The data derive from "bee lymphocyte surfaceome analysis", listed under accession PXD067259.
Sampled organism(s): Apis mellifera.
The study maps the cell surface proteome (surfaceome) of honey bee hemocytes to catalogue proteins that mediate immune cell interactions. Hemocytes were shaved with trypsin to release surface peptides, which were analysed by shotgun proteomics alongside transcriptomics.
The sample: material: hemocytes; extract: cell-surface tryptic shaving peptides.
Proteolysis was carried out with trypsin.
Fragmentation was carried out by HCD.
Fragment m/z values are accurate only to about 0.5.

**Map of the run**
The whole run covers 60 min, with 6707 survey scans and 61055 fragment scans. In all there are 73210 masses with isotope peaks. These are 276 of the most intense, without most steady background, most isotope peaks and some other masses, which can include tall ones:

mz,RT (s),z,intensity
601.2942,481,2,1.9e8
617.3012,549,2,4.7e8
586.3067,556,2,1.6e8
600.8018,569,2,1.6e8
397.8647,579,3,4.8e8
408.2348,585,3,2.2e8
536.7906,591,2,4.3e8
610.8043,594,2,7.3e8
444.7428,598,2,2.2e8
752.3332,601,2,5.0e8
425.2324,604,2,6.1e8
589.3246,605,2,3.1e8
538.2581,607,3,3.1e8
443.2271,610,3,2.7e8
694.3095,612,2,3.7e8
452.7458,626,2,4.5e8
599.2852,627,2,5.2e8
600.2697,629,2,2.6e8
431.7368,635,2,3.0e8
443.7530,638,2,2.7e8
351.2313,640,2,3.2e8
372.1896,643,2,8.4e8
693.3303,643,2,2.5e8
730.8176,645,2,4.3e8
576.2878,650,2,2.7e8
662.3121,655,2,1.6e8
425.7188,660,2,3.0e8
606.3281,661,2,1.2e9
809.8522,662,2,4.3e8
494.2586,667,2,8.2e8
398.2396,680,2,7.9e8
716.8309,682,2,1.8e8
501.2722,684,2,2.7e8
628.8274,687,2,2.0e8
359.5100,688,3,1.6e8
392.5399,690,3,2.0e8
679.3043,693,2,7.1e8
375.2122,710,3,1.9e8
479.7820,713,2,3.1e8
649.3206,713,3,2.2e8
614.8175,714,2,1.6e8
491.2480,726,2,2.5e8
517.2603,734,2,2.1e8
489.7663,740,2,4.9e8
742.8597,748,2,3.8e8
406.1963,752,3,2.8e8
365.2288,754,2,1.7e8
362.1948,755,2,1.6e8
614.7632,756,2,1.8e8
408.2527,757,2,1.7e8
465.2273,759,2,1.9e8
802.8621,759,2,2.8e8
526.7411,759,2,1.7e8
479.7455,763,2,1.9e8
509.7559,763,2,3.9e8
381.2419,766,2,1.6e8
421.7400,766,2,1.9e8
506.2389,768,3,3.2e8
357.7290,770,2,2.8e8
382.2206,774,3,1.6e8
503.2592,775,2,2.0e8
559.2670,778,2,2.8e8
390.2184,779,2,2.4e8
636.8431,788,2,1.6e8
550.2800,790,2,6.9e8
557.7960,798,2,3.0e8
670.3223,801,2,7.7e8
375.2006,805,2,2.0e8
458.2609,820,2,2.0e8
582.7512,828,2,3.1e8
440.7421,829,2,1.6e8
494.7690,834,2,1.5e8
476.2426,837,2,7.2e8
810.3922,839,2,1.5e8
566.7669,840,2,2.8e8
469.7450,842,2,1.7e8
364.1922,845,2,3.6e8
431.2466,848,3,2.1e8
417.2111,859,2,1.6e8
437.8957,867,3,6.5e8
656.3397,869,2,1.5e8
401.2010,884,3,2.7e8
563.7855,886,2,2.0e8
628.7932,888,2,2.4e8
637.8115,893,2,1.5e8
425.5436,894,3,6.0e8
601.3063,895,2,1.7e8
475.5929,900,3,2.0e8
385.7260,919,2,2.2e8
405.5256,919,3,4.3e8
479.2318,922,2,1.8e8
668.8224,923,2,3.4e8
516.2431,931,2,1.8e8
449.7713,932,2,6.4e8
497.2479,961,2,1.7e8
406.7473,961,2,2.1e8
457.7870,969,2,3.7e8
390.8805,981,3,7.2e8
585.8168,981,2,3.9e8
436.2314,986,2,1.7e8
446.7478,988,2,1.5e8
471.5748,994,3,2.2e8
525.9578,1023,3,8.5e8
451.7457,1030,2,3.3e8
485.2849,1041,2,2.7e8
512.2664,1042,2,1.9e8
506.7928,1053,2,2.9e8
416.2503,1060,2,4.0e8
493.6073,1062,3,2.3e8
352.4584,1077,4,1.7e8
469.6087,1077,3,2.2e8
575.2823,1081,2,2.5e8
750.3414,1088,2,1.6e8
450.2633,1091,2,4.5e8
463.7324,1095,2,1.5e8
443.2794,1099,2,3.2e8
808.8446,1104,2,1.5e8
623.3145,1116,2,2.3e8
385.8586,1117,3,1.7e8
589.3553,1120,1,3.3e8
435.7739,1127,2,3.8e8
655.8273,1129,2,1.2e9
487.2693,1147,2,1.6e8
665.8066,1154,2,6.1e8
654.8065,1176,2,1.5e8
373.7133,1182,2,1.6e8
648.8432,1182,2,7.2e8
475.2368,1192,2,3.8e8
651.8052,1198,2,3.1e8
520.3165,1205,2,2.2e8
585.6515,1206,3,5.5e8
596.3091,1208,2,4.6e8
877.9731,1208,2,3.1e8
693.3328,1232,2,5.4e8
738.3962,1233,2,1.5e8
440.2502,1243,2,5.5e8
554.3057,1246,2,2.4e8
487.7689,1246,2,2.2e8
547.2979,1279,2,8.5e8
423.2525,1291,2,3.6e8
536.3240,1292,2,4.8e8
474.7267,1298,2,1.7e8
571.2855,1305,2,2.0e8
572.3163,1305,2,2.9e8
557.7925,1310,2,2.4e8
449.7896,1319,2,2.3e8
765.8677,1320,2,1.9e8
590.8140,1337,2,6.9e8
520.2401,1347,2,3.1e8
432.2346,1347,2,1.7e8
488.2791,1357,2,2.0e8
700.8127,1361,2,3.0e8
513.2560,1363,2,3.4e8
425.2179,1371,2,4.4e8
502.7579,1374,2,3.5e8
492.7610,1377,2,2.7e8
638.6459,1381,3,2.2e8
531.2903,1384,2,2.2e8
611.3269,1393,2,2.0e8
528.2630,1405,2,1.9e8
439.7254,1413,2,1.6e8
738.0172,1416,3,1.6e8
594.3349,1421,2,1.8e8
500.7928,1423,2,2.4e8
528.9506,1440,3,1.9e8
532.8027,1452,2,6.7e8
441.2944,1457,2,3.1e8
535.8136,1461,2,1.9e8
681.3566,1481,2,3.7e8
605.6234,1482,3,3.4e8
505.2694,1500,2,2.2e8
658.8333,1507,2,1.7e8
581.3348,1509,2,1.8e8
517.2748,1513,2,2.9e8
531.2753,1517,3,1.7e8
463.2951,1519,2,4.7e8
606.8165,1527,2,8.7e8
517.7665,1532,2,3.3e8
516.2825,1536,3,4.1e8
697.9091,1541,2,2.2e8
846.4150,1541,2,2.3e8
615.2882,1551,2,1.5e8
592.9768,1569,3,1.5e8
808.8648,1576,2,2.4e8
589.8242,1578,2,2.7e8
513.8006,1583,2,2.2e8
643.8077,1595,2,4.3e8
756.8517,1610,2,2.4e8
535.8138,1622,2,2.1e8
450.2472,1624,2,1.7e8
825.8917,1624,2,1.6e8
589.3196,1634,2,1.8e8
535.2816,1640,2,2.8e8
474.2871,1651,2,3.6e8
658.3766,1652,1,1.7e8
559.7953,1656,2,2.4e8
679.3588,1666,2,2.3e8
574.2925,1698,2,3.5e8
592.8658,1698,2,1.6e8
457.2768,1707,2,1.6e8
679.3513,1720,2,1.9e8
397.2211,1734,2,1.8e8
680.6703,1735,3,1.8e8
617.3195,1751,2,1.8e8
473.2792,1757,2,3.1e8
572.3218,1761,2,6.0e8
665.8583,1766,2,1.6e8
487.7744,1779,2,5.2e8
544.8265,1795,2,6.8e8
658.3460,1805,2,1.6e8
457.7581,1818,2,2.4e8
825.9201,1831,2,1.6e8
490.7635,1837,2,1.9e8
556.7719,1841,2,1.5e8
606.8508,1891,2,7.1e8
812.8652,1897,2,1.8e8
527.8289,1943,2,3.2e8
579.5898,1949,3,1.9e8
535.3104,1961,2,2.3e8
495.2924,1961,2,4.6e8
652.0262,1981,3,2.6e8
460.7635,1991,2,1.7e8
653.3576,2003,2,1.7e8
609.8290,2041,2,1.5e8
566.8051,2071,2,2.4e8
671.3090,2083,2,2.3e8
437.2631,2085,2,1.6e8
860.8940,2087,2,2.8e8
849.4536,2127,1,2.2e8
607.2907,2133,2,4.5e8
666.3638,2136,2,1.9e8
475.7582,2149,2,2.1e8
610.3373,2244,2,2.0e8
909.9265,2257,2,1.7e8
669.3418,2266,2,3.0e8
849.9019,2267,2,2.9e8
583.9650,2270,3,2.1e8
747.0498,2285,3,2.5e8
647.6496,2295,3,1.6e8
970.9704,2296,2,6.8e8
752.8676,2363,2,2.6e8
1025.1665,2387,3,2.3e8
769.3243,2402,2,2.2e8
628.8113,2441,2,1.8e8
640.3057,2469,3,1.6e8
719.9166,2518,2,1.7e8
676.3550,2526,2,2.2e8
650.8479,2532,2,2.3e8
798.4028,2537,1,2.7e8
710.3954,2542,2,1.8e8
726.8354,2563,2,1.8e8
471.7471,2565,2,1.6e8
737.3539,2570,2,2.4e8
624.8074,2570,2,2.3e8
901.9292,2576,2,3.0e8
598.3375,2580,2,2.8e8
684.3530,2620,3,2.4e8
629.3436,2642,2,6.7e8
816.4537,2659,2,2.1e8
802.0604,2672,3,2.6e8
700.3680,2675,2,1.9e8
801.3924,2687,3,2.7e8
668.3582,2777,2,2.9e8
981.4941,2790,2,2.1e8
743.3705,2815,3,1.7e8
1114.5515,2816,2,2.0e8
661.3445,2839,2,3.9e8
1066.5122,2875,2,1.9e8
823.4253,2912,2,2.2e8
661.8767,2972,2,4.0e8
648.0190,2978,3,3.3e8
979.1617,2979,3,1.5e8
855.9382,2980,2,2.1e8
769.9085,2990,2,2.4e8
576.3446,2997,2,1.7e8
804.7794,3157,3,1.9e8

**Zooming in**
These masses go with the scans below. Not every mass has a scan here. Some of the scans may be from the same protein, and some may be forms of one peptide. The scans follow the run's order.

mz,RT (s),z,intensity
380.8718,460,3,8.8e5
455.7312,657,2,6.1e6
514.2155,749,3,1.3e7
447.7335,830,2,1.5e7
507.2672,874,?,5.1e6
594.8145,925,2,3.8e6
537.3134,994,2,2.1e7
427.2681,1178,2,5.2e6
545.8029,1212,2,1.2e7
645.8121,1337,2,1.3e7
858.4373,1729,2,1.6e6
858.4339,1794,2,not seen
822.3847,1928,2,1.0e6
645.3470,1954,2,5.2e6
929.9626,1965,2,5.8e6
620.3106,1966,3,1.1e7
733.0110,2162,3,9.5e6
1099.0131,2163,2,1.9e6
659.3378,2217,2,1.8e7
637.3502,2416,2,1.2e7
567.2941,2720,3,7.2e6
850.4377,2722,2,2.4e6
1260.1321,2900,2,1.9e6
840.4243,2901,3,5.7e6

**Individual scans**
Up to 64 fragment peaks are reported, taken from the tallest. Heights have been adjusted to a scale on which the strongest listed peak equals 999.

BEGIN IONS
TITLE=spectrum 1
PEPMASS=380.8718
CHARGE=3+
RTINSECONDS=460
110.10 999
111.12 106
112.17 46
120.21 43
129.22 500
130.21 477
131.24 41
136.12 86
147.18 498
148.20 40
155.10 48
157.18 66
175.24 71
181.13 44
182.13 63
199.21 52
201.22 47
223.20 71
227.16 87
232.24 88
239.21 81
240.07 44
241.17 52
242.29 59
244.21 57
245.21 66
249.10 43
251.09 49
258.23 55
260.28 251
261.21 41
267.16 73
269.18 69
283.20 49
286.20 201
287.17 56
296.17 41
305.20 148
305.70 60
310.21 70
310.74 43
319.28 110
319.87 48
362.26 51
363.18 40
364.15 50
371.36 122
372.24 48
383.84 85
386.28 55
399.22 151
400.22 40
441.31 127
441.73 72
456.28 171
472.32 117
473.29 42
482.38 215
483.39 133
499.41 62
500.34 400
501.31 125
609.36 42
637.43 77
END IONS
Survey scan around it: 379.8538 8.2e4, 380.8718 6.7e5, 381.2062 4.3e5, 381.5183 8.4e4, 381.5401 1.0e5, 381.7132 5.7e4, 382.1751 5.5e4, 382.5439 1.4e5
Peptide call: REITHEDIK - near certain, 99%
Protein: Nucleoprotein TPR isoform X1 (LOC413792, A0A7M7MP33)
Peak annotations: [(147.18, "y1"), (260.28, "y2"), (286.20, "b2"), (399.22, "b3"), (500.34, "b4"), (637.43, "b5"), (319.28, "b5²⁺"), (383.84, "b6²⁺"), (441.31, "b7²⁺"), (269.18, "b2-NH3"), (482.38, "b4-H2O"), (258.23, "a2"), (371.36, "a3"), (129.22, "a1 or y1-H2O"), (110.10, "immonium H"), (400.22, "b3 13C"), (501.31, "b4 13C")]

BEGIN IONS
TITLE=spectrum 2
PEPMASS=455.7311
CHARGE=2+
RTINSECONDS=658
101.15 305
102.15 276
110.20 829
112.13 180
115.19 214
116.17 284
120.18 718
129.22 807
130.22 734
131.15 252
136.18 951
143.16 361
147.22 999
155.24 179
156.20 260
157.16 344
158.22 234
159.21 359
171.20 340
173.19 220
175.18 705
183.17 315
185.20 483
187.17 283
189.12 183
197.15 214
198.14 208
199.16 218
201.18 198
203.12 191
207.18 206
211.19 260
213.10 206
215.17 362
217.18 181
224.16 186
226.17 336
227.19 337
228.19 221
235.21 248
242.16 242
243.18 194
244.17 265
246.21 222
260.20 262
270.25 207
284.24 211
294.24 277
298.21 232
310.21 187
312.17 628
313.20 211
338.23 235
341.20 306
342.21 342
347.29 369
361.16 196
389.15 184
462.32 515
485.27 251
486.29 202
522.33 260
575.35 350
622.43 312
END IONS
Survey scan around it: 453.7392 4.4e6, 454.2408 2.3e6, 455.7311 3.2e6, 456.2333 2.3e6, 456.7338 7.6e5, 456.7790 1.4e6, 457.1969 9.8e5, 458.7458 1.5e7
Peptide call: M[+15.9949]STIDSLK - very likely, 95%
Protein: Nucleoprotein TPR isoform X1 (LOC413792, A0A7M7MP33)
Peak annotations: [(147.22, "y1"), (260.20, "y2"), (347.29, "y3"), (462.32, "y4"), (575.35, "y5"), (235.21, "b2"), (129.22, "y1-H2O"), (242.16, "y2-H2O"), (217.18, "b2-H2O"), (120.18, "a1"), (207.18, "a2")]

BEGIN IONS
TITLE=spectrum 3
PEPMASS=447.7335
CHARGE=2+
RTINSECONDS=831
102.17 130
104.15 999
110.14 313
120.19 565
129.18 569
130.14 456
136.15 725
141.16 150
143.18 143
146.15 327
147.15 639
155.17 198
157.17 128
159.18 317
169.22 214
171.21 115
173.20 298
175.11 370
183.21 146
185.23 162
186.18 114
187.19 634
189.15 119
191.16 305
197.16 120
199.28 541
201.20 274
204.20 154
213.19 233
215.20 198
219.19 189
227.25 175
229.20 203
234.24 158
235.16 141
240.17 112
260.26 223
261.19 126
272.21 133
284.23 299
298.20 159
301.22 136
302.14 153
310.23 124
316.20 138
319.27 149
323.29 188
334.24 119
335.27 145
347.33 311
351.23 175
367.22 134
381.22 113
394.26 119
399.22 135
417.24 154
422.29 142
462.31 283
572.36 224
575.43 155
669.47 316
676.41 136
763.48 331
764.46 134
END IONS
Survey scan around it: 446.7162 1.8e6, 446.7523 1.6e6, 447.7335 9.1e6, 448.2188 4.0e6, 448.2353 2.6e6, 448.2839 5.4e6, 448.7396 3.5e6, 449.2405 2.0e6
Compared with scan 2, the neutral mass is about 16.00 Da lighter. Shared peaks include scan 2's y1, y2, y3, y4 and y5. Shifted by that mass: that scan's b2 to 219.19.
Peptide call: MSTIDSLK - near certain, 98%
Protein: Nucleoprotein TPR isoform X1 (LOC413792, A0A7M7MP33)
Peak annotations: [(147.15, "y1"), (260.26, "y2"), (347.33, "y3"), (462.31, "y4"), (575.43, "y5"), (676.41, "y6"), (763.48, "y7"), (219.19, "b2"), (129.18, "y1-H2O"), (201.20, "b2-H2O"), (302.14, "b3-H2O"), (191.16, "a2"), (764.46, "y7 13C")]

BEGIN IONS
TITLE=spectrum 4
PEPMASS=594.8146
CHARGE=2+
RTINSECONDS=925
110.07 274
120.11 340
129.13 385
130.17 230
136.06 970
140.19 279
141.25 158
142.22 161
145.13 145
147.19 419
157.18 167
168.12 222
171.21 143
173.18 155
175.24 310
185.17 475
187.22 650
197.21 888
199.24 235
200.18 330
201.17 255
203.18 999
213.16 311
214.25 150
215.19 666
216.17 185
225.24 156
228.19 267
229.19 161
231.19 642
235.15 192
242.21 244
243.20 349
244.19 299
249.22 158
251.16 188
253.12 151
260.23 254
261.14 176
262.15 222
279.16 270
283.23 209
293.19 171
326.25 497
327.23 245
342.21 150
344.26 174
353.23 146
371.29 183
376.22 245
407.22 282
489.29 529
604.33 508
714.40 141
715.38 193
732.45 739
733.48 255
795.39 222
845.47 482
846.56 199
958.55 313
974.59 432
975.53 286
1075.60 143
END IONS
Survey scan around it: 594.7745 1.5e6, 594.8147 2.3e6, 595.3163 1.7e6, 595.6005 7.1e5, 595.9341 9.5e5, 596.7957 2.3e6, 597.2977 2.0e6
Peptide call: LTEIQDINSR - near certain, 99%
Protein: Nucleoprotein TPR isoform X1 (LOC413792, A0A7M7MP33)
Peak annotations: [(175.24, "y1"), (262.15, "y2"), (376.22, "y3"), (489.29, "y4"), (604.33, "y5"), (732.45, "y6"), (845.47, "y7"), (974.59, "y8"), (1075.60, "y9"), (215.19, "b2"), (344.26, "b3"), (157.18, "y1-H2O"), (714.40, "y6-H2O"), (715.38, "y6-NH3"), (197.21, "b2-H2O"), (326.25, "b3-H2O"), (795.39, "b7-H2O"), (187.22, "a2"), (733.48, "y6 13C"), (846.56, "y7 13C"), (975.53, "y8 13C")]

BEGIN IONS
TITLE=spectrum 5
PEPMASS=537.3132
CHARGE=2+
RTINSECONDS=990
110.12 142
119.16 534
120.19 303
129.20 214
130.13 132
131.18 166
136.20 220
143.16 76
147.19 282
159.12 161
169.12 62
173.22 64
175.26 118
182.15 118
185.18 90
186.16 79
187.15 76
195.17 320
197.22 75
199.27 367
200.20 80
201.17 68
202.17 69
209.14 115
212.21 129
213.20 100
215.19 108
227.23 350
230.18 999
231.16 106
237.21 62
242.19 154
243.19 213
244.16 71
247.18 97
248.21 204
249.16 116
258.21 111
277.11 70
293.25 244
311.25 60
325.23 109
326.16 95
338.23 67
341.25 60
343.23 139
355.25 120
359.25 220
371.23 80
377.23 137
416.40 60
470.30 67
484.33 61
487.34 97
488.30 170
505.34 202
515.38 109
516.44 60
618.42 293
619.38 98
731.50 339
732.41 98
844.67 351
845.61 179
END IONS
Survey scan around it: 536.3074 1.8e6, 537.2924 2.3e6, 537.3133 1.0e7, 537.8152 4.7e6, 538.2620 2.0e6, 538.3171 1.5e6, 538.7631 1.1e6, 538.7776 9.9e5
Peptide call: TQILLQETK - near certain, 99%
Protein: Nucleoprotein TPR isoform X1 (LOC413792, A0A7M7MP33)
Peak annotations: [(147.19, "y1"), (248.21, "y2"), (377.23, "y3"), (505.34, "y4"), (618.42, "y5"), (731.50, "y6"), (844.67, "y7"), (230.18, "b2"), (343.23, "b3"), (129.20, "y1-H2O"), (359.25, "y3-H2O"), (488.30, "y4-NH3"), (212.21, "b2-H2O"), (325.23, "b3-H2O"), (202.17, "a2"), (619.38, "y5 13C"), (732.41, "y6 13C"), (845.61, "y7 13C")]

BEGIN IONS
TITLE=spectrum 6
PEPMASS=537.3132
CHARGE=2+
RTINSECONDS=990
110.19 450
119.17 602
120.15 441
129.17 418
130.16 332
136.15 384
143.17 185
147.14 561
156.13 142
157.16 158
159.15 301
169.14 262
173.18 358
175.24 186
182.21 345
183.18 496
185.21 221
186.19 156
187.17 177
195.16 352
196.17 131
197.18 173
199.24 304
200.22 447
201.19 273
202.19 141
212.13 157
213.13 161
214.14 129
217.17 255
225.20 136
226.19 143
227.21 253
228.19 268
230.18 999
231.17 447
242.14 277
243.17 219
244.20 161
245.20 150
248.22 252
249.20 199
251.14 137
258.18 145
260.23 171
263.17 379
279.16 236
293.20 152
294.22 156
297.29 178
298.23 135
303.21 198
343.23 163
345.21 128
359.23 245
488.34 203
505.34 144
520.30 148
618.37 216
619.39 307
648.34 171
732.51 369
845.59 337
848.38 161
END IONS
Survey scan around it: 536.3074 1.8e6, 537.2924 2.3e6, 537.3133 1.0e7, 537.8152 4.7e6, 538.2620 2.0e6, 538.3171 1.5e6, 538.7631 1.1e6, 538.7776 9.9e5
Same precursor as scan 5 and at about the same time. Recurring here: scan 5's b2, b3, y1, y2, y4 and y5.
Peptide call: TQILLQETK - near certain, 99%
Protein: Nucleoprotein TPR isoform X1 (LOC413792, A0A7M7MP33)
Peak annotations: [(147.14, "y1"), (248.22, "y2"), (505.34, "y4"), (618.37, "y5"), (230.18, "b2"), (343.23, "b3"), (129.17, "y1-H2O"), (359.23, "y3-H2O"), (212.13, "b2-H2O"), (213.13, "b2-NH3")]

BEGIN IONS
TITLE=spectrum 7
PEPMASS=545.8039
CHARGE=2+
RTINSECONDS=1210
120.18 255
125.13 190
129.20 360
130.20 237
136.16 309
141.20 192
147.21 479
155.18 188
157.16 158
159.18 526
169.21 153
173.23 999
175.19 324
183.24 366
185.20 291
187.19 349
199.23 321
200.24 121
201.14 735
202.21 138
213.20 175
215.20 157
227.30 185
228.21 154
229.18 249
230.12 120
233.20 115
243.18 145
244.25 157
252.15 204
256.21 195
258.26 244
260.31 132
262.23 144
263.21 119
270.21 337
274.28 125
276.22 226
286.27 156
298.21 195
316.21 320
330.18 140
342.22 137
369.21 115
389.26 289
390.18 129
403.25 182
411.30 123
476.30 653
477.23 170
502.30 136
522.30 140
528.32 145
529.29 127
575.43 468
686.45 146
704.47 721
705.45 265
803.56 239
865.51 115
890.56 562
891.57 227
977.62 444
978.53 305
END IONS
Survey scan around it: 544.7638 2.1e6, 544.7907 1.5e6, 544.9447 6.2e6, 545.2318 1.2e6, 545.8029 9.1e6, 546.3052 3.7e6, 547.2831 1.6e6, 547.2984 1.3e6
Peptide call: LSSVEVSLEK - near certain, 99%
Protein: Nucleoprotein TPR isoform X1 (LOC413792, A0A7M7MP33)
Peak annotations: [(147.21, "y1"), (276.22, "y2"), (389.26, "y3"), (476.30, "y4"), (575.43, "y5"), (704.47, "y6"), (803.56, "y7"), (890.56, "y8"), (977.62, "y9"), (201.14, "b2"), (129.20, "y1-H2O"), (258.26, "y2-H2O"), (686.45, "y6-H2O"), (183.24, "b2-H2O"), (270.21, "b3-H2O"), (369.21, "b4-H2O"), (173.23, "a2"), (260.31, "a3"), (477.23, "y4 13C"), (705.45, "y6 13C"), (891.57, "y8 13C"), (978.53, "y9 13C")]

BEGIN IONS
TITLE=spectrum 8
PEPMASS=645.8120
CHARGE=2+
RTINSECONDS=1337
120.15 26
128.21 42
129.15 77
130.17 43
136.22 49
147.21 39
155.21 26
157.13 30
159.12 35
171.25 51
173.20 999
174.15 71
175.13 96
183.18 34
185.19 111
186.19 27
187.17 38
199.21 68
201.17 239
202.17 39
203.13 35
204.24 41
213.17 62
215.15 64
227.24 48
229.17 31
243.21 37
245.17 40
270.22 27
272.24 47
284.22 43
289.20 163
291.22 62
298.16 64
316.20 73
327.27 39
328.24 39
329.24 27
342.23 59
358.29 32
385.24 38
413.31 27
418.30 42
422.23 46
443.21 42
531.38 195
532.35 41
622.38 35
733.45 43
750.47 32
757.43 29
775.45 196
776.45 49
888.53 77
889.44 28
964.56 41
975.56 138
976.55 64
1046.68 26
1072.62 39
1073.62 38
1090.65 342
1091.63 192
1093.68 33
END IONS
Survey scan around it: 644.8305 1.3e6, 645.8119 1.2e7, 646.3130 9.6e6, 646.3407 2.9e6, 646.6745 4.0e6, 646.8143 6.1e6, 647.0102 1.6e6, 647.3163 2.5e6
Peptide call: TVDSLEDLENR - near certain, 99%
Protein: Nucleoprotein TPR isoform X1 (LOC413792, A0A7M7MP33)
Peak annotations: [(175.13, "y1"), (289.20, "y2"), (418.30, "y3"), (531.38, "y4"), (775.45, "y6"), (888.53, "y7"), (975.56, "y8"), (1090.65, "y9"), (201.17, "b2"), (316.20, "b3"), (157.13, "y1-H2O"), (272.24, "y2-NH3"), (757.43, "y6-H2O"), (1072.62, "y9-H2O"), (183.18, "b2-H2O"), (298.16, "b3-H2O"), (385.24, "b4-H2O"), (173.20, "a2"), (532.35, "y4 13C"), (776.45, "y6 13C"), (889.44, "y7 13C"), (976.55, "y8 13C"), (1091.63, "y9 13C")]

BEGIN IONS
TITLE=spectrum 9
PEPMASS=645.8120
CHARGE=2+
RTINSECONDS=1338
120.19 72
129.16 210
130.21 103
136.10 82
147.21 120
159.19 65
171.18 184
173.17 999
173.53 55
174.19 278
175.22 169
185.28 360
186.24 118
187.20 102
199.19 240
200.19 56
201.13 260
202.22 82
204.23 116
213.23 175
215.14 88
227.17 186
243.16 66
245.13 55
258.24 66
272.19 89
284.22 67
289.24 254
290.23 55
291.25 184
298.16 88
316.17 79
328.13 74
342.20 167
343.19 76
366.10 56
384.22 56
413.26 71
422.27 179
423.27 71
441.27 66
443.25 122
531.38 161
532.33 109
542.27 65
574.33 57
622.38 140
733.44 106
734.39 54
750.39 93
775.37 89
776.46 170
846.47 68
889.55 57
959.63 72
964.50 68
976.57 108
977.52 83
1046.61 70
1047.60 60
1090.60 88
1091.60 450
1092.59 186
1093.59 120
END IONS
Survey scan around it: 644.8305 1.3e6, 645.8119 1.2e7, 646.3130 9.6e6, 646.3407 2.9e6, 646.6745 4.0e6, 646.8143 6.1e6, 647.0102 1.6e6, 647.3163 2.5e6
The same precursor as scan 8 and at about the same time. The peaks in common include that scan's b2, b3, y2, y4, y6 and y9.
Peptide call: TVDSLEDLENR - near certain, 99%
Protein: Nucleoprotein TPR isoform X1 (LOC413792, A0A7M7MP33)
Peak annotations: [(289.24, "y2"), (531.38, "y4"), (775.37, "y6"), (1090.60, "y9"), (201.13, "b2"), (316.17, "b3"), (272.19, "y2-NH3"), (298.16, "b3-H2O"), (173.17, "a2")]

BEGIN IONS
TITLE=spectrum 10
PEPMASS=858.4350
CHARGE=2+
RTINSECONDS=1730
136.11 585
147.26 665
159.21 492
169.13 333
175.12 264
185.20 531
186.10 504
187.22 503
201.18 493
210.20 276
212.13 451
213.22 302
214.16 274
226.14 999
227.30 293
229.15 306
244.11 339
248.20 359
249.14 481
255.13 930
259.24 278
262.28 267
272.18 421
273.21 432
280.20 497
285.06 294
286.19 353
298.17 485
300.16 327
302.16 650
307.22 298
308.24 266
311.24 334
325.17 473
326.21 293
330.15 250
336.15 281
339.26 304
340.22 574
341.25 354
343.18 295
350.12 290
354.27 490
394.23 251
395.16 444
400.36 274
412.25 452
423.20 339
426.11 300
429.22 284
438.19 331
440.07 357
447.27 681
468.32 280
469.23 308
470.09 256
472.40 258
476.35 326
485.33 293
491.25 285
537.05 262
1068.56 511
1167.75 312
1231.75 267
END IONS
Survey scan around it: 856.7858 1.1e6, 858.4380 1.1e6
Peptide call: GQSVIVSM[+15.9949]ADHVLDTK - very likely, 90%
Protein: Nucleoprotein TPR isoform X1 (LOC413792, A0A7M7MP33)
Peak annotations: [(147.26, "y1"), (248.20, "y2"), (476.35, "y4"), (1231.75, "y11"), (273.21, "b3"), (485.33, "b5"), (169.13, "b2-NH3"), (255.13, "b3-H2O"), (354.27, "b4-H2O"), (468.32, "b5-NH3")]

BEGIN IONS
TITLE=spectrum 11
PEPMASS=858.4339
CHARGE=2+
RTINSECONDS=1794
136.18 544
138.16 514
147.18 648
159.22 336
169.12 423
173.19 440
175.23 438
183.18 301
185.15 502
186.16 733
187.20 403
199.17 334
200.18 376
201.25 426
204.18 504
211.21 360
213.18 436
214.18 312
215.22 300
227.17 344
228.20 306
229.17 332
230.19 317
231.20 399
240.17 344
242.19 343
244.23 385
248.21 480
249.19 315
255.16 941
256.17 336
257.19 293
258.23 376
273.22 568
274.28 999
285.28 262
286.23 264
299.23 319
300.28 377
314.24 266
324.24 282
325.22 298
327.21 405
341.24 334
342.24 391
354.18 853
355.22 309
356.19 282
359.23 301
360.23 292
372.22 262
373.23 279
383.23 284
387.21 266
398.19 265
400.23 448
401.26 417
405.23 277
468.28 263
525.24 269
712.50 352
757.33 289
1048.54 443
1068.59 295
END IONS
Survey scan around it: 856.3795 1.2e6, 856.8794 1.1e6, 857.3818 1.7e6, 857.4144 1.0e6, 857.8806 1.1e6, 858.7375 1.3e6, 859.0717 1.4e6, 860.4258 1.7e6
The same precursor as scan 10. Shared peaks include that scan's b3, y1 and y2.
Peptide call: GQSVIVSM[+15.9949]ADHVLDTK - very likely, 90%
Protein: Nucleoprotein TPR isoform X1 (LOC413792, A0A7M7MP33)
Peak annotations: [(147.18, "y1"), (248.21, "y2"), (712.50, "y6"), (186.16, "b2"), (273.22, "b3"), (372.22, "b4"), (169.12, "b2-NH3"), (255.16, "b3-H2O"), (354.18, "b4-H2O"), (468.28, "b5-NH3")]

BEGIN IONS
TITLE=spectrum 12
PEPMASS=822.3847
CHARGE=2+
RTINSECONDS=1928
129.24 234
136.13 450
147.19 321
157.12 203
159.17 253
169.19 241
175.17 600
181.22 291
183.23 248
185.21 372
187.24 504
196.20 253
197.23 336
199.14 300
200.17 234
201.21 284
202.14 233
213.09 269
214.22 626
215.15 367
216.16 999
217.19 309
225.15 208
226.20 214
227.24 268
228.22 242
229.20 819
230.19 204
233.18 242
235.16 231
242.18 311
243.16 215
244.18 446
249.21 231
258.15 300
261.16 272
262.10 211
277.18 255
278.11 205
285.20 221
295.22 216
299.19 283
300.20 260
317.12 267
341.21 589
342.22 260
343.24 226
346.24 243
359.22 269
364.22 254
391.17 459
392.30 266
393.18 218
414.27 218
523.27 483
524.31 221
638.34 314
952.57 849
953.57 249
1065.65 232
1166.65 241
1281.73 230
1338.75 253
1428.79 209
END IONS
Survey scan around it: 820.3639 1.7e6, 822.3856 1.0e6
Peptide call: SQFDTISNIDNYAR - near certain, 99%
Protein: Nucleoprotein TPR isoform X1 (LOC413792, A0A7M7MP33)
Peak annotations: [(175.17, "y1"), (523.27, "y4"), (638.34, "y5"), (952.57, "y8"), (1065.65, "y9"), (1166.65, "y10"), (1281.73, "y11"), (1428.79, "y12"), (216.16, "b2"), (157.12, "y1-H2O"), (229.20, "y2-NH3"), (391.17, "y3-H2O"), (199.14, "b2-NH3"), (346.24, "b3-NH3"), (136.13, "immonium Y"), (524.31, "y4 13C"), (953.57, "y8 13C")]

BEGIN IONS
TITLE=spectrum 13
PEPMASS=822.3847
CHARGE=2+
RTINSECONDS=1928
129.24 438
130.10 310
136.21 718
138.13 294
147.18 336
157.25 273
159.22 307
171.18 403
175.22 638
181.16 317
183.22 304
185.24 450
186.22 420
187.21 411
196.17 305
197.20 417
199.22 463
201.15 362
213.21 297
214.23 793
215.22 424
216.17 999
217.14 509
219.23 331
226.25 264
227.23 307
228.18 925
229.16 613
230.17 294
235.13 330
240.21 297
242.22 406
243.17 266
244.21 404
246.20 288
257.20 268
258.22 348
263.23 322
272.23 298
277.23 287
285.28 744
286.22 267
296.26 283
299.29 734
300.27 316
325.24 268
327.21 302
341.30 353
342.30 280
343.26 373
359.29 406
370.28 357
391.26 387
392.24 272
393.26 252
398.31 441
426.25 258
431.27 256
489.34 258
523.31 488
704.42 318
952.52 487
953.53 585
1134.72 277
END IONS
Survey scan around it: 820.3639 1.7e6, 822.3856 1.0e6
Same precursor as scan 12 and at about the same time. Recurring here: that scan's b2, y1, y4 and y8.
Peptide call: SQFDTISNIDNYAR - likely, 65%
Protein: Nucleoprotein TPR isoform X1 (LOC413792, A0A7M7MP33), if the peptide is right
Peak annotations: [(175.22, "y1"), (246.20, "y2"), (523.31, "y4"), (952.52, "y8"), (216.17, "b2"), (157.25, "y1-H2O"), (228.18, "y2-H2O"), (391.26, "y3-H2O"), (136.21, "immonium Y")]

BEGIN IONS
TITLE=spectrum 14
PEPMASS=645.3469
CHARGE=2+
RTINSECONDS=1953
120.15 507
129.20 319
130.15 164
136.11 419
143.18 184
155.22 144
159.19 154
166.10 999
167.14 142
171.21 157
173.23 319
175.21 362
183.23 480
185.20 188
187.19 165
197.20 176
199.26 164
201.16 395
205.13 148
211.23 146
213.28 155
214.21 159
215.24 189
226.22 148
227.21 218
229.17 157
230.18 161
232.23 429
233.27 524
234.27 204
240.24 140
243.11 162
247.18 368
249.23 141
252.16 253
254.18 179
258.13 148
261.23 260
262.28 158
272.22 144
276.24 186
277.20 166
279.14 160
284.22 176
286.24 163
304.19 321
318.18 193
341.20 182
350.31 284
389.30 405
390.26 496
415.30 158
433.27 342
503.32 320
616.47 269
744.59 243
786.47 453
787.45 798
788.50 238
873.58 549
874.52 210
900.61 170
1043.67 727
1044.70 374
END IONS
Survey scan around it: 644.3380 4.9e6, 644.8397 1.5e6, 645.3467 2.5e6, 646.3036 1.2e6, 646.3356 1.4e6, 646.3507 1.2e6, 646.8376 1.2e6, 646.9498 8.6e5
Peptide call: VM[+15.9949]GIEQLISQR - near certain, 99%
Protein: Nucleoprotein TPR isoform X1 (LOC413792, A0A7M7MP33)
Peak annotations: [(175.21, "y1"), (390.26, "y3"), (503.32, "y4"), (616.47, "y5"), (744.59, "y6"), (873.58, "y7"), (1043.67, "y9"), (247.18, "b2"), (304.19, "b3"), (787.45, "b7"), (900.61, "b8"), (229.17, "b2-H2O"), (276.24, "a3"), (389.30, "a4"), (286.24, "y2-NH3 or b3-H2O"), (788.50, "b7 13C"), (874.52, "y7 13C"), (1044.70, "y9 13C")]

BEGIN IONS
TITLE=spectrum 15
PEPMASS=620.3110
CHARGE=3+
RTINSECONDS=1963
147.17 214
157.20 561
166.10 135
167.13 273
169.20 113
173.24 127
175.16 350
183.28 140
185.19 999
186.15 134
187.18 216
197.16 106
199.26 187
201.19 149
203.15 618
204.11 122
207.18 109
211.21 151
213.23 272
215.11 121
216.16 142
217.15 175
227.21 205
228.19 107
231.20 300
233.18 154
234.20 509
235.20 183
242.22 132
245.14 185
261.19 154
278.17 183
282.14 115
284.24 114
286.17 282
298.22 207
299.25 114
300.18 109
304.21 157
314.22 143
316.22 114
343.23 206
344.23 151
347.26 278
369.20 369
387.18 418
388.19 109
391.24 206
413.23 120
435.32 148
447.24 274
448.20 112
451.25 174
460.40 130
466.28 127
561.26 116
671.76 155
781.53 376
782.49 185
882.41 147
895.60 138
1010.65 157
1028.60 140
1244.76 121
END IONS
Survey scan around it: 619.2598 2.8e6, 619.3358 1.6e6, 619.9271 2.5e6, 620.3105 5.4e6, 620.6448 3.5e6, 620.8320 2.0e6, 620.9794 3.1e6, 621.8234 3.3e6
Peptide call: SDTTLPSFDNPSHIISK - near certain, 99%
Protein: Nucleoprotein TPR isoform X1 (LOC413792, A0A7M7MP33)
Peak annotations: [(147.17, "y1"), (234.20, "y2"), (347.26, "y3"), (460.40, "y4"), (781.53, "y7"), (391.24, "y7²⁺"), (895.60, "y8"), (1010.65, "y9"), (1244.76, "y11"), (203.15, "b2"), (304.21, "b3"), (216.16, "y2-H2O"), (217.15, "y2-NH3"), (185.19, "b2-H2O"), (286.17, "b3-H2O"), (387.18, "b4-H2O"), (175.16, "a2"), (388.19, "b4-H2O 13C"), (782.49, "y7 13C")]

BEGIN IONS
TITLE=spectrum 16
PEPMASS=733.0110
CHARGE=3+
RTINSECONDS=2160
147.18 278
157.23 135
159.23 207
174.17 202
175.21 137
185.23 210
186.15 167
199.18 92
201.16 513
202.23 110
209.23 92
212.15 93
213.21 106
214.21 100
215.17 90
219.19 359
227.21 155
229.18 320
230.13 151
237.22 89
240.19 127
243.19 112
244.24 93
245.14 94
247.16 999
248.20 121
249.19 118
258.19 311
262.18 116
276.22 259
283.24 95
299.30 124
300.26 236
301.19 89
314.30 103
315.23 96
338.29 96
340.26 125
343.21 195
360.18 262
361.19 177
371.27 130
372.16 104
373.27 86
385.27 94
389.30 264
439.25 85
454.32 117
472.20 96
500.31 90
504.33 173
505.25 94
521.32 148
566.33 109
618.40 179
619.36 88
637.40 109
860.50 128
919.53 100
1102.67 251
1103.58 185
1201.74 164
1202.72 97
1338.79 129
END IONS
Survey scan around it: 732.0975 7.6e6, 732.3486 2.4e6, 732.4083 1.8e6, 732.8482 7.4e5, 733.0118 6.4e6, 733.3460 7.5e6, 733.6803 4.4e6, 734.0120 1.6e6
Peptide call: MDLANNAEHVNQELNDLEK - near certain, 99%
Protein: Nucleoprotein TPR isoform X1 (LOC413792, A0A7M7MP33)
Peak annotations: [(147.18, "y1"), (276.22, "y2"), (389.30, "y3"), (504.33, "y4"), (618.40, "y5"), (860.50, "y7"), (1102.67, "y9"), (1201.74, "y10"), (1338.79, "y11"), (919.53, "y16²⁺"), (247.16, "b2"), (360.18, "b3"), (258.19, "y2-H2O"), (371.27, "y3-H2O"), (229.18, "b2-H2O"), (219.19, "a2"), (619.36, "y5 13C"), (1103.58, "y9 13C"), (1202.72, "y10 13C")]

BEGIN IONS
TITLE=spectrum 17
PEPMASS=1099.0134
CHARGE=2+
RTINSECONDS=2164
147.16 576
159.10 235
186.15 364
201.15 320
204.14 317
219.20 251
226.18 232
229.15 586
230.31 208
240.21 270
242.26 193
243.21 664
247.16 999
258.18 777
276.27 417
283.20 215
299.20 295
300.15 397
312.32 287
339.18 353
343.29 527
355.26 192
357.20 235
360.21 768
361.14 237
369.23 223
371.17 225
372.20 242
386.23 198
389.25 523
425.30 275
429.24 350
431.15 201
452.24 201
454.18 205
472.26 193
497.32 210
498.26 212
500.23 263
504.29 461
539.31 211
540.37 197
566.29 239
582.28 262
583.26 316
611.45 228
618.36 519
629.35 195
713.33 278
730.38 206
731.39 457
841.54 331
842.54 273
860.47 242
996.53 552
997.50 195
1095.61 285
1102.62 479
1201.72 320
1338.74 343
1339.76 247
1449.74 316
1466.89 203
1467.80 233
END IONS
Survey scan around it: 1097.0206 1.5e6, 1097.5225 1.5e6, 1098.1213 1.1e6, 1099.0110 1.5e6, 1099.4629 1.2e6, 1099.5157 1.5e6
Same neutral mass as scan 16, in a different charge state and at about the same time. Recurring here: scan 16's y2, y3, y4, y5, y7, y9, y10 and y11.
Peptide call: MDLANNAEHVNQELNDLEK - near certain, 99%
Protein: Nucleoprotein TPR isoform X1 (LOC413792, A0A7M7MP33)
Peak annotations: [(147.16, "y1"), (276.27, "y2"), (389.25, "y3"), (504.29, "y4"), (618.36, "y5"), (731.39, "y6"), (860.47, "y7"), (1102.62, "y9"), (1201.72, "y10"), (1338.74, "y11"), (1467.80, "y12"), (247.16, "b2"), (360.21, "b3"), (431.15, "b4"), (730.38, "b7"), (996.53, "b9"), (1095.61, "b10"), (258.18, "y2-H2O"), (372.20, "y3-NH3"), (229.15, "b2-H2O"), (713.33, "b7-NH3"), (219.20, "a2"), (361.14, "b3 13C"), (997.50, "b9 13C"), (1339.76, "y11 13C")]

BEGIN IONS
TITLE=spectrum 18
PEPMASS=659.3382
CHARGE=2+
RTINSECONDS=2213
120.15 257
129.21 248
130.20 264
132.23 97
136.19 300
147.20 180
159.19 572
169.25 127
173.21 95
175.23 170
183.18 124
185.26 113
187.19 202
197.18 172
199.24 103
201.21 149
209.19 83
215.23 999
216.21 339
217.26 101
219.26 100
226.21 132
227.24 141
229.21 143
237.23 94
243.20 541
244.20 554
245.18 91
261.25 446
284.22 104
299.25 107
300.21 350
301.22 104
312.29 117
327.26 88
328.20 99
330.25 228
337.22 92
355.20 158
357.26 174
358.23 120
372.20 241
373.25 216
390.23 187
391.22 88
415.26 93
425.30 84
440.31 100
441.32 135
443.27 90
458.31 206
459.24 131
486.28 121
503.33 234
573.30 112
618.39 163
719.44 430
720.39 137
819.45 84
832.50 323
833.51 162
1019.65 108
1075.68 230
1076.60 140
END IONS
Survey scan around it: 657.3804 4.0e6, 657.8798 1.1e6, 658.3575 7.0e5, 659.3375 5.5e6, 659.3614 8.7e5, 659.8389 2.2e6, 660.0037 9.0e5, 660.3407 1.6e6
Peptide call: LEGWLTDIENK - near certain, 99%
Protein: Nucleoprotein TPR isoform X1 (LOC413792, A0A7M7MP33)
Peak annotations: [(147.20, "y1"), (261.25, "y2"), (390.23, "y3"), (503.33, "y4"), (618.39, "y5"), (719.44, "y6"), (832.50, "y7"), (1075.68, "y9"), (243.20, "b2"), (300.21, "b3"), (486.28, "b4"), (129.21, "y1-H2O"), (244.20, "y2-NH3"), (372.20, "y3-H2O"), (215.23, "a2"), (458.31, "a4"), (159.19, "immonium W"), (720.39, "y6 13C"), (833.51, "y7 13C"), (1076.60, "y9 13C")]

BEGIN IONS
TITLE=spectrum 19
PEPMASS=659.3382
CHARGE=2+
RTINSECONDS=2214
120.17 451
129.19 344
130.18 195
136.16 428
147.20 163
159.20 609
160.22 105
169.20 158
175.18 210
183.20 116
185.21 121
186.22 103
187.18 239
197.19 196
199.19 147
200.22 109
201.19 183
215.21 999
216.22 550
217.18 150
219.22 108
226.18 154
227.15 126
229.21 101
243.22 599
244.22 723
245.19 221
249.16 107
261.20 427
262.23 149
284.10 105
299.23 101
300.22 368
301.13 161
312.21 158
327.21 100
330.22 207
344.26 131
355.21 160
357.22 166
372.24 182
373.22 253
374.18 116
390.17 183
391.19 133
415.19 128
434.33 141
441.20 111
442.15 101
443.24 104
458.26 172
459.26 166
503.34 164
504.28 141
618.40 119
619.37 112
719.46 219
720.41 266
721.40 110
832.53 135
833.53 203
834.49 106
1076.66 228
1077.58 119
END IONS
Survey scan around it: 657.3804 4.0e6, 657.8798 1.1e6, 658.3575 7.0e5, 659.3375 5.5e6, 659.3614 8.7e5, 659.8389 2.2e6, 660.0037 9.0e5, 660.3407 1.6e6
Same precursor as scan 18 and at about the same time. The peaks in common include that scan's b3, y1, y2, y3, y4, y5, y6 and y7.
Peptide call: LEGWLTDIENK - near certain, 99%
Protein: Nucleoprotein TPR isoform X1 (LOC413792, A0A7M7MP33)
Peak annotations: [(147.20, "y1"), (261.20, "y2"), (390.17, "y3"), (503.34, "y4"), (618.40, "y5"), (719.46, "y6"), (832.53, "y7"), (243.22, "b2"), (300.22, "b3"), (129.19, "y1-H2O"), (244.22, "y2-NH3"), (372.24, "y3-H2O"), (373.22, "y3-NH3"), (215.21, "a2"), (458.26, "a4"), (159.20, "immonium W")]

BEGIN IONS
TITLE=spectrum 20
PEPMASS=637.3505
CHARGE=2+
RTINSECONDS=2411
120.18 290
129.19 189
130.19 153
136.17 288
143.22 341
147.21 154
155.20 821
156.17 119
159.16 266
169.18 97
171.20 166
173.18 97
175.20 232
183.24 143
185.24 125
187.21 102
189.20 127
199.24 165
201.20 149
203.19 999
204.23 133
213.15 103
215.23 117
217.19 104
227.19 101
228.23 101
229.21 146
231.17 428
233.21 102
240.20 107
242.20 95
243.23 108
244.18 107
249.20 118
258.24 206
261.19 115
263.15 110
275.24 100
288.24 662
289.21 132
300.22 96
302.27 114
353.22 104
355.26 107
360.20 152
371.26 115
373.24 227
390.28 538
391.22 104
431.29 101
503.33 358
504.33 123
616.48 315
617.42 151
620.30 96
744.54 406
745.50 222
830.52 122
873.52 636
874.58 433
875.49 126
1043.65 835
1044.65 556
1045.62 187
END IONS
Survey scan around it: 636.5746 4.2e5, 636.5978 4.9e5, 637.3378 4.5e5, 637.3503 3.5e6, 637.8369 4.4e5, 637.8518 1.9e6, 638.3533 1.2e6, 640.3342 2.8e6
Relative to scan 14, this peptide measures about 15.99 Da lighter. Recurring here: scan 14's y1, y3, y4, y5, y6, y7 and y9. Moved by the same mass: scan 14's b2 to 231.17, b3 to 288.24.
Peptide call: VMGIEQLISQR - near certain, 99%
Protein: Nucleoprotein TPR isoform X1 (LOC413792, A0A7M7MP33)
Peak annotations: [(175.20, "y1"), (390.28, "y3"), (503.33, "y4"), (616.48, "y5"), (744.54, "y6"), (873.52, "y7"), (1043.65, "y9"), (231.17, "b2"), (288.24, "b3"), (213.15, "b2-H2O"), (203.19, "a2"), (373.24, "a4 or y3-NH3"), (391.22, "y3 13C"), (504.33, "y4 13C"), (617.42, "y5 13C"), (745.50, "y6 13C"), (874.58, "y7 13C"), (1044.65, "y9 13C")]

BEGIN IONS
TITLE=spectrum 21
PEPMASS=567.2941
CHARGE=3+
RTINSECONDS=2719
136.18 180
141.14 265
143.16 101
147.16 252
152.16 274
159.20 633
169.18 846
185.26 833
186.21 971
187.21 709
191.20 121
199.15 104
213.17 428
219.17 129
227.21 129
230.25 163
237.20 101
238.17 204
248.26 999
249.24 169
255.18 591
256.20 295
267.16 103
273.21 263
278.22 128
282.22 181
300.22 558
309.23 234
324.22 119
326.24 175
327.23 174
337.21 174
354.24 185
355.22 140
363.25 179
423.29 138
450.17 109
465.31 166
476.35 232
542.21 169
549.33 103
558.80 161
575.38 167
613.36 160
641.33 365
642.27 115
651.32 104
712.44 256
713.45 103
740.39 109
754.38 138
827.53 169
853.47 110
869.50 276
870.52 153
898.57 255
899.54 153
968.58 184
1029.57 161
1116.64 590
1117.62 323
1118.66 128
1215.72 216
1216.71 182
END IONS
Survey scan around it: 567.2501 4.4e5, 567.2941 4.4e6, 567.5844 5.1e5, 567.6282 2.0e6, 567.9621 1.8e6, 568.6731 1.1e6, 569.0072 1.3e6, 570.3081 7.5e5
Relative to scan 11, the neutral mass is about 15.99 Da lighter. The peaks in common include that scan's b2, b3, y1, y2 and y6.
Peptide call: GQSVIVSMADHVLDTK - near certain, 99%
Protein: Nucleoprotein TPR isoform X1 (LOC413792, A0A7M7MP33)
Peak annotations: [(147.16, "y1"), (248.26, "y2"), (363.25, "y3"), (476.35, "y4"), (575.38, "y5"), (712.44, "y6"), (827.53, "y7"), (898.57, "y8"), (450.17, "y8²⁺"), (300.22, "y8³⁺"), (1029.57, "y9"), (1116.64, "y10"), (558.80, "y10²⁺"), (1215.72, "y11"), (186.21, "b2"), (273.21, "b3"), (230.25, "y2-H2O"), (169.18, "b2-NH3"), (255.18, "b3-H2O"), (354.24, "b4-H2O"), (713.45, "y6 13C"), (899.54, "y8 13C"), (1117.62, "y10 13C"), (1216.71, "y11 13C")]

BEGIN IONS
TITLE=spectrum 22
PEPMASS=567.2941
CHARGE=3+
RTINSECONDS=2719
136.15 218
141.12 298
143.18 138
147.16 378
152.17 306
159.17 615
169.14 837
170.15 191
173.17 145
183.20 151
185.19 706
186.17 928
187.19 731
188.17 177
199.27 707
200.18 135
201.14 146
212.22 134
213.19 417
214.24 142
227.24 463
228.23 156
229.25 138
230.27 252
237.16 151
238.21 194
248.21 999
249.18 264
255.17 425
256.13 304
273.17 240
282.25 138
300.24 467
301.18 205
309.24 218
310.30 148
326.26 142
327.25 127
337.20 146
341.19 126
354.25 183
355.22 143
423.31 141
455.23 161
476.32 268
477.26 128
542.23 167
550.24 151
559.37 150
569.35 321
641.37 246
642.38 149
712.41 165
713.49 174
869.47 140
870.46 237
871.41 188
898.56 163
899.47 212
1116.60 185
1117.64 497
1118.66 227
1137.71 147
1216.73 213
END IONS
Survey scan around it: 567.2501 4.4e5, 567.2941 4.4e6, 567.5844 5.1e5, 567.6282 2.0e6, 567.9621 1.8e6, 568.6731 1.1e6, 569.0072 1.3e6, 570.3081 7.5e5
The same precursor as scan 21 and at about the same time. The peaks in common include that scan's b3, y1, y2, y4, y6, y8, y8³⁺ and y10.
Peptide call: GQSVIVSMADHVLDTK - near certain, 99%
Protein: Nucleoprotein TPR isoform X1 (LOC413792, A0A7M7MP33)
Peak annotations: [(147.16, "y1"), (248.21, "y2"), (476.32, "y4"), (712.41, "y6"), (898.56, "y8"), (300.24, "y8³⁺"), (1116.60, "y10"), (186.17, "b2"), (273.17, "b3"), (169.14, "b2-NH3"), (255.17, "b3-H2O"), (354.25, "b4-H2O")]

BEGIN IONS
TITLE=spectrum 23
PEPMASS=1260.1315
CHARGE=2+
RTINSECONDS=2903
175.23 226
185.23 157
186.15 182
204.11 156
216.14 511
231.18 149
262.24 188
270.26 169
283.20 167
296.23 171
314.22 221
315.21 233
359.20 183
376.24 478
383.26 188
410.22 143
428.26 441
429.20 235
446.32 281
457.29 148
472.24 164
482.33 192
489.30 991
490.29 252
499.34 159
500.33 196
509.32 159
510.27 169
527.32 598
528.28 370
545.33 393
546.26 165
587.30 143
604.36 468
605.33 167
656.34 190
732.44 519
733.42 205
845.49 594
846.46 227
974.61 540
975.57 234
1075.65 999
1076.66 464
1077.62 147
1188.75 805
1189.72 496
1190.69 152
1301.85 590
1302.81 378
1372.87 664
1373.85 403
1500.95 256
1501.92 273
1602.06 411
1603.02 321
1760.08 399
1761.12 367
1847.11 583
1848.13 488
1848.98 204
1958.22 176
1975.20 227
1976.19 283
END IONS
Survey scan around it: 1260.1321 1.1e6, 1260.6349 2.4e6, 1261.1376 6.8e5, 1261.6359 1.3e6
Against scan 4, the neutral mass is about 1330.63 Da heavier. Shared peaks include that scan's y2, y3, y4, y5, y6, y7, y8 and y9.
Peptide call: ETTNVQSGTTQALLTEIQDINSR - near certain, 99%
Protein: Nucleoprotein TPR isoform X1 (LOC413792, A0A7M7MP33)
Peak annotations: [(175.23, "y1"), (262.24, "y2"), (376.24, "y3"), (489.30, "y4"), (604.36, "y5"), (732.44, "y6"), (845.49, "y7"), (974.61, "y8"), (1075.65, "y9"), (1188.75, "y10"), (1301.85, "y11"), (1372.87, "y12"), (1500.95, "y13"), (1602.06, "y14"), (1760.08, "y16"), (1847.11, "y17"), (1975.20, "y18"), (231.18, "b2"), (446.32, "b4"), (545.33, "b5"), (359.20, "y3-NH3"), (587.30, "y5-NH3"), (314.22, "b3-H2O"), (315.21, "b3-NH3"), (428.26, "b4-H2O"), (527.32, "b5-H2O"), (656.34, "b6-NH3"), (490.29, "y4 13C"), (546.26, "b5 13C"), (605.33, "y5 13C"), (733.42, "y6 13C"), (846.46, "y7 13C"), (975.57, "y8 13C"), (1076.66, "y9 13C"), (1189.72, "y10 13C"), (1302.81, "y11 13C"), (1373.85, "y12 13C"), (1501.92, "y13 13C"), (1603.02, "y14 13C"), (1761.12, "y16 13C"), (1848.13, "y17 13C"), (1976.19, "y18 13C")]

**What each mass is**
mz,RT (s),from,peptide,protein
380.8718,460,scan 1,REITHEDIK,Nucleoprotein TPR isoform X1 (A0A7M7MP33)
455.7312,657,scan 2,M[+15.9949]STIDSLK,Nucleoprotein TPR isoform X1 (A0A7M7MP33)
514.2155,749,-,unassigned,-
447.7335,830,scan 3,MSTIDSLK,Nucleoprotein TPR isoform X1 (A0A7M7MP33)
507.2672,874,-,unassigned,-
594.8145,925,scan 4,LTEIQDINSR,Nucleoprotein TPR isoform X1 (A0A7M7MP33)
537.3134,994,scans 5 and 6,TQILLQETK,Nucleoprotein TPR isoform X1 (A0A7M7MP33)
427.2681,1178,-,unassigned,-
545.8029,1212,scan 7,LSSVEVSLEK,Nucleoprotein TPR isoform X1 (A0A7M7MP33)
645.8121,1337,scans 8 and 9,TVDSLEDLENR,Nucleoprotein TPR isoform X1 (A0A7M7MP33)
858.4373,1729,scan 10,GQSVIVSM[+15.9949]ADHVLDTK,Nucleoprotein TPR isoform X1 (A0A7M7MP33)
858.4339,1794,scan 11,GQSVIVSM[+15.9949]ADHVLDTK,Nucleoprotein TPR isoform X1 (A0A7M7MP33)
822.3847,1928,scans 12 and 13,SQFDTISNIDNYAR,Nucleoprotein TPR isoform X1 (A0A7M7MP33)
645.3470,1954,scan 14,VM[+15.9949]GIEQLISQR,Nucleoprotein TPR isoform X1 (A0A7M7MP33)
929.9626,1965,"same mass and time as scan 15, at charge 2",SDTTLPSFDNPSHIISK,Nucleoprotein TPR isoform X1 (A0A7M7MP33)
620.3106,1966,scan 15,SDTTLPSFDNPSHIISK,Nucleoprotein TPR isoform X1 (A0A7M7MP33)
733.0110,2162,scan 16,MDLANNAEHVNQELNDLEK,Nucleoprotein TPR isoform X1 (A0A7M7MP33)
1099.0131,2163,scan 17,MDLANNAEHVNQELNDLEK,Nucleoprotein TPR isoform X1 (A0A7M7MP33)
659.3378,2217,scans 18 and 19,LEGWLTDIENK,Nucleoprotein TPR isoform X1 (A0A7M7MP33)
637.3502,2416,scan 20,VMGIEQLISQR,Nucleoprotein TPR isoform X1 (A0A7M7MP33)
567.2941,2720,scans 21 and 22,GQSVIVSMADHVLDTK,Nucleoprotein TPR isoform X1 (A0A7M7MP33)
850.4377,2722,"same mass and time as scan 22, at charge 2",GQSVIVSMADHVLDTK,Nucleoprotein TPR isoform X1 (A0A7M7MP33)
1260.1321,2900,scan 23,ETTNVQSGTTQALLTEIQDINSR,Nucleoprotein TPR isoform X1 (A0A7M7MP33)
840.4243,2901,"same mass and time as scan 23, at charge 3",ETTNVQSGTTQALLTEIQDINSR,Nucleoprotein TPR isoform X1 (A0A7M7MP33)

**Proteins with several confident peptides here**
- Scans 1, 2, 3, 4, 5, 6, 7, 8, 9, 10, 11, 12, 14, 15, 16, 17, 18, 19, 20, 21, 22 and 23: 13 peptides of Nucleoprotein TPR isoform X1 (LOC413792, A0A7M7MP33). These scans cover residues 18-26, 68-75, 85-95, 106-127, 135-151, 179-201, 223-232, 247-260, 292-300 and 334-368 of its 570 residues. Scan 13 may belong here too.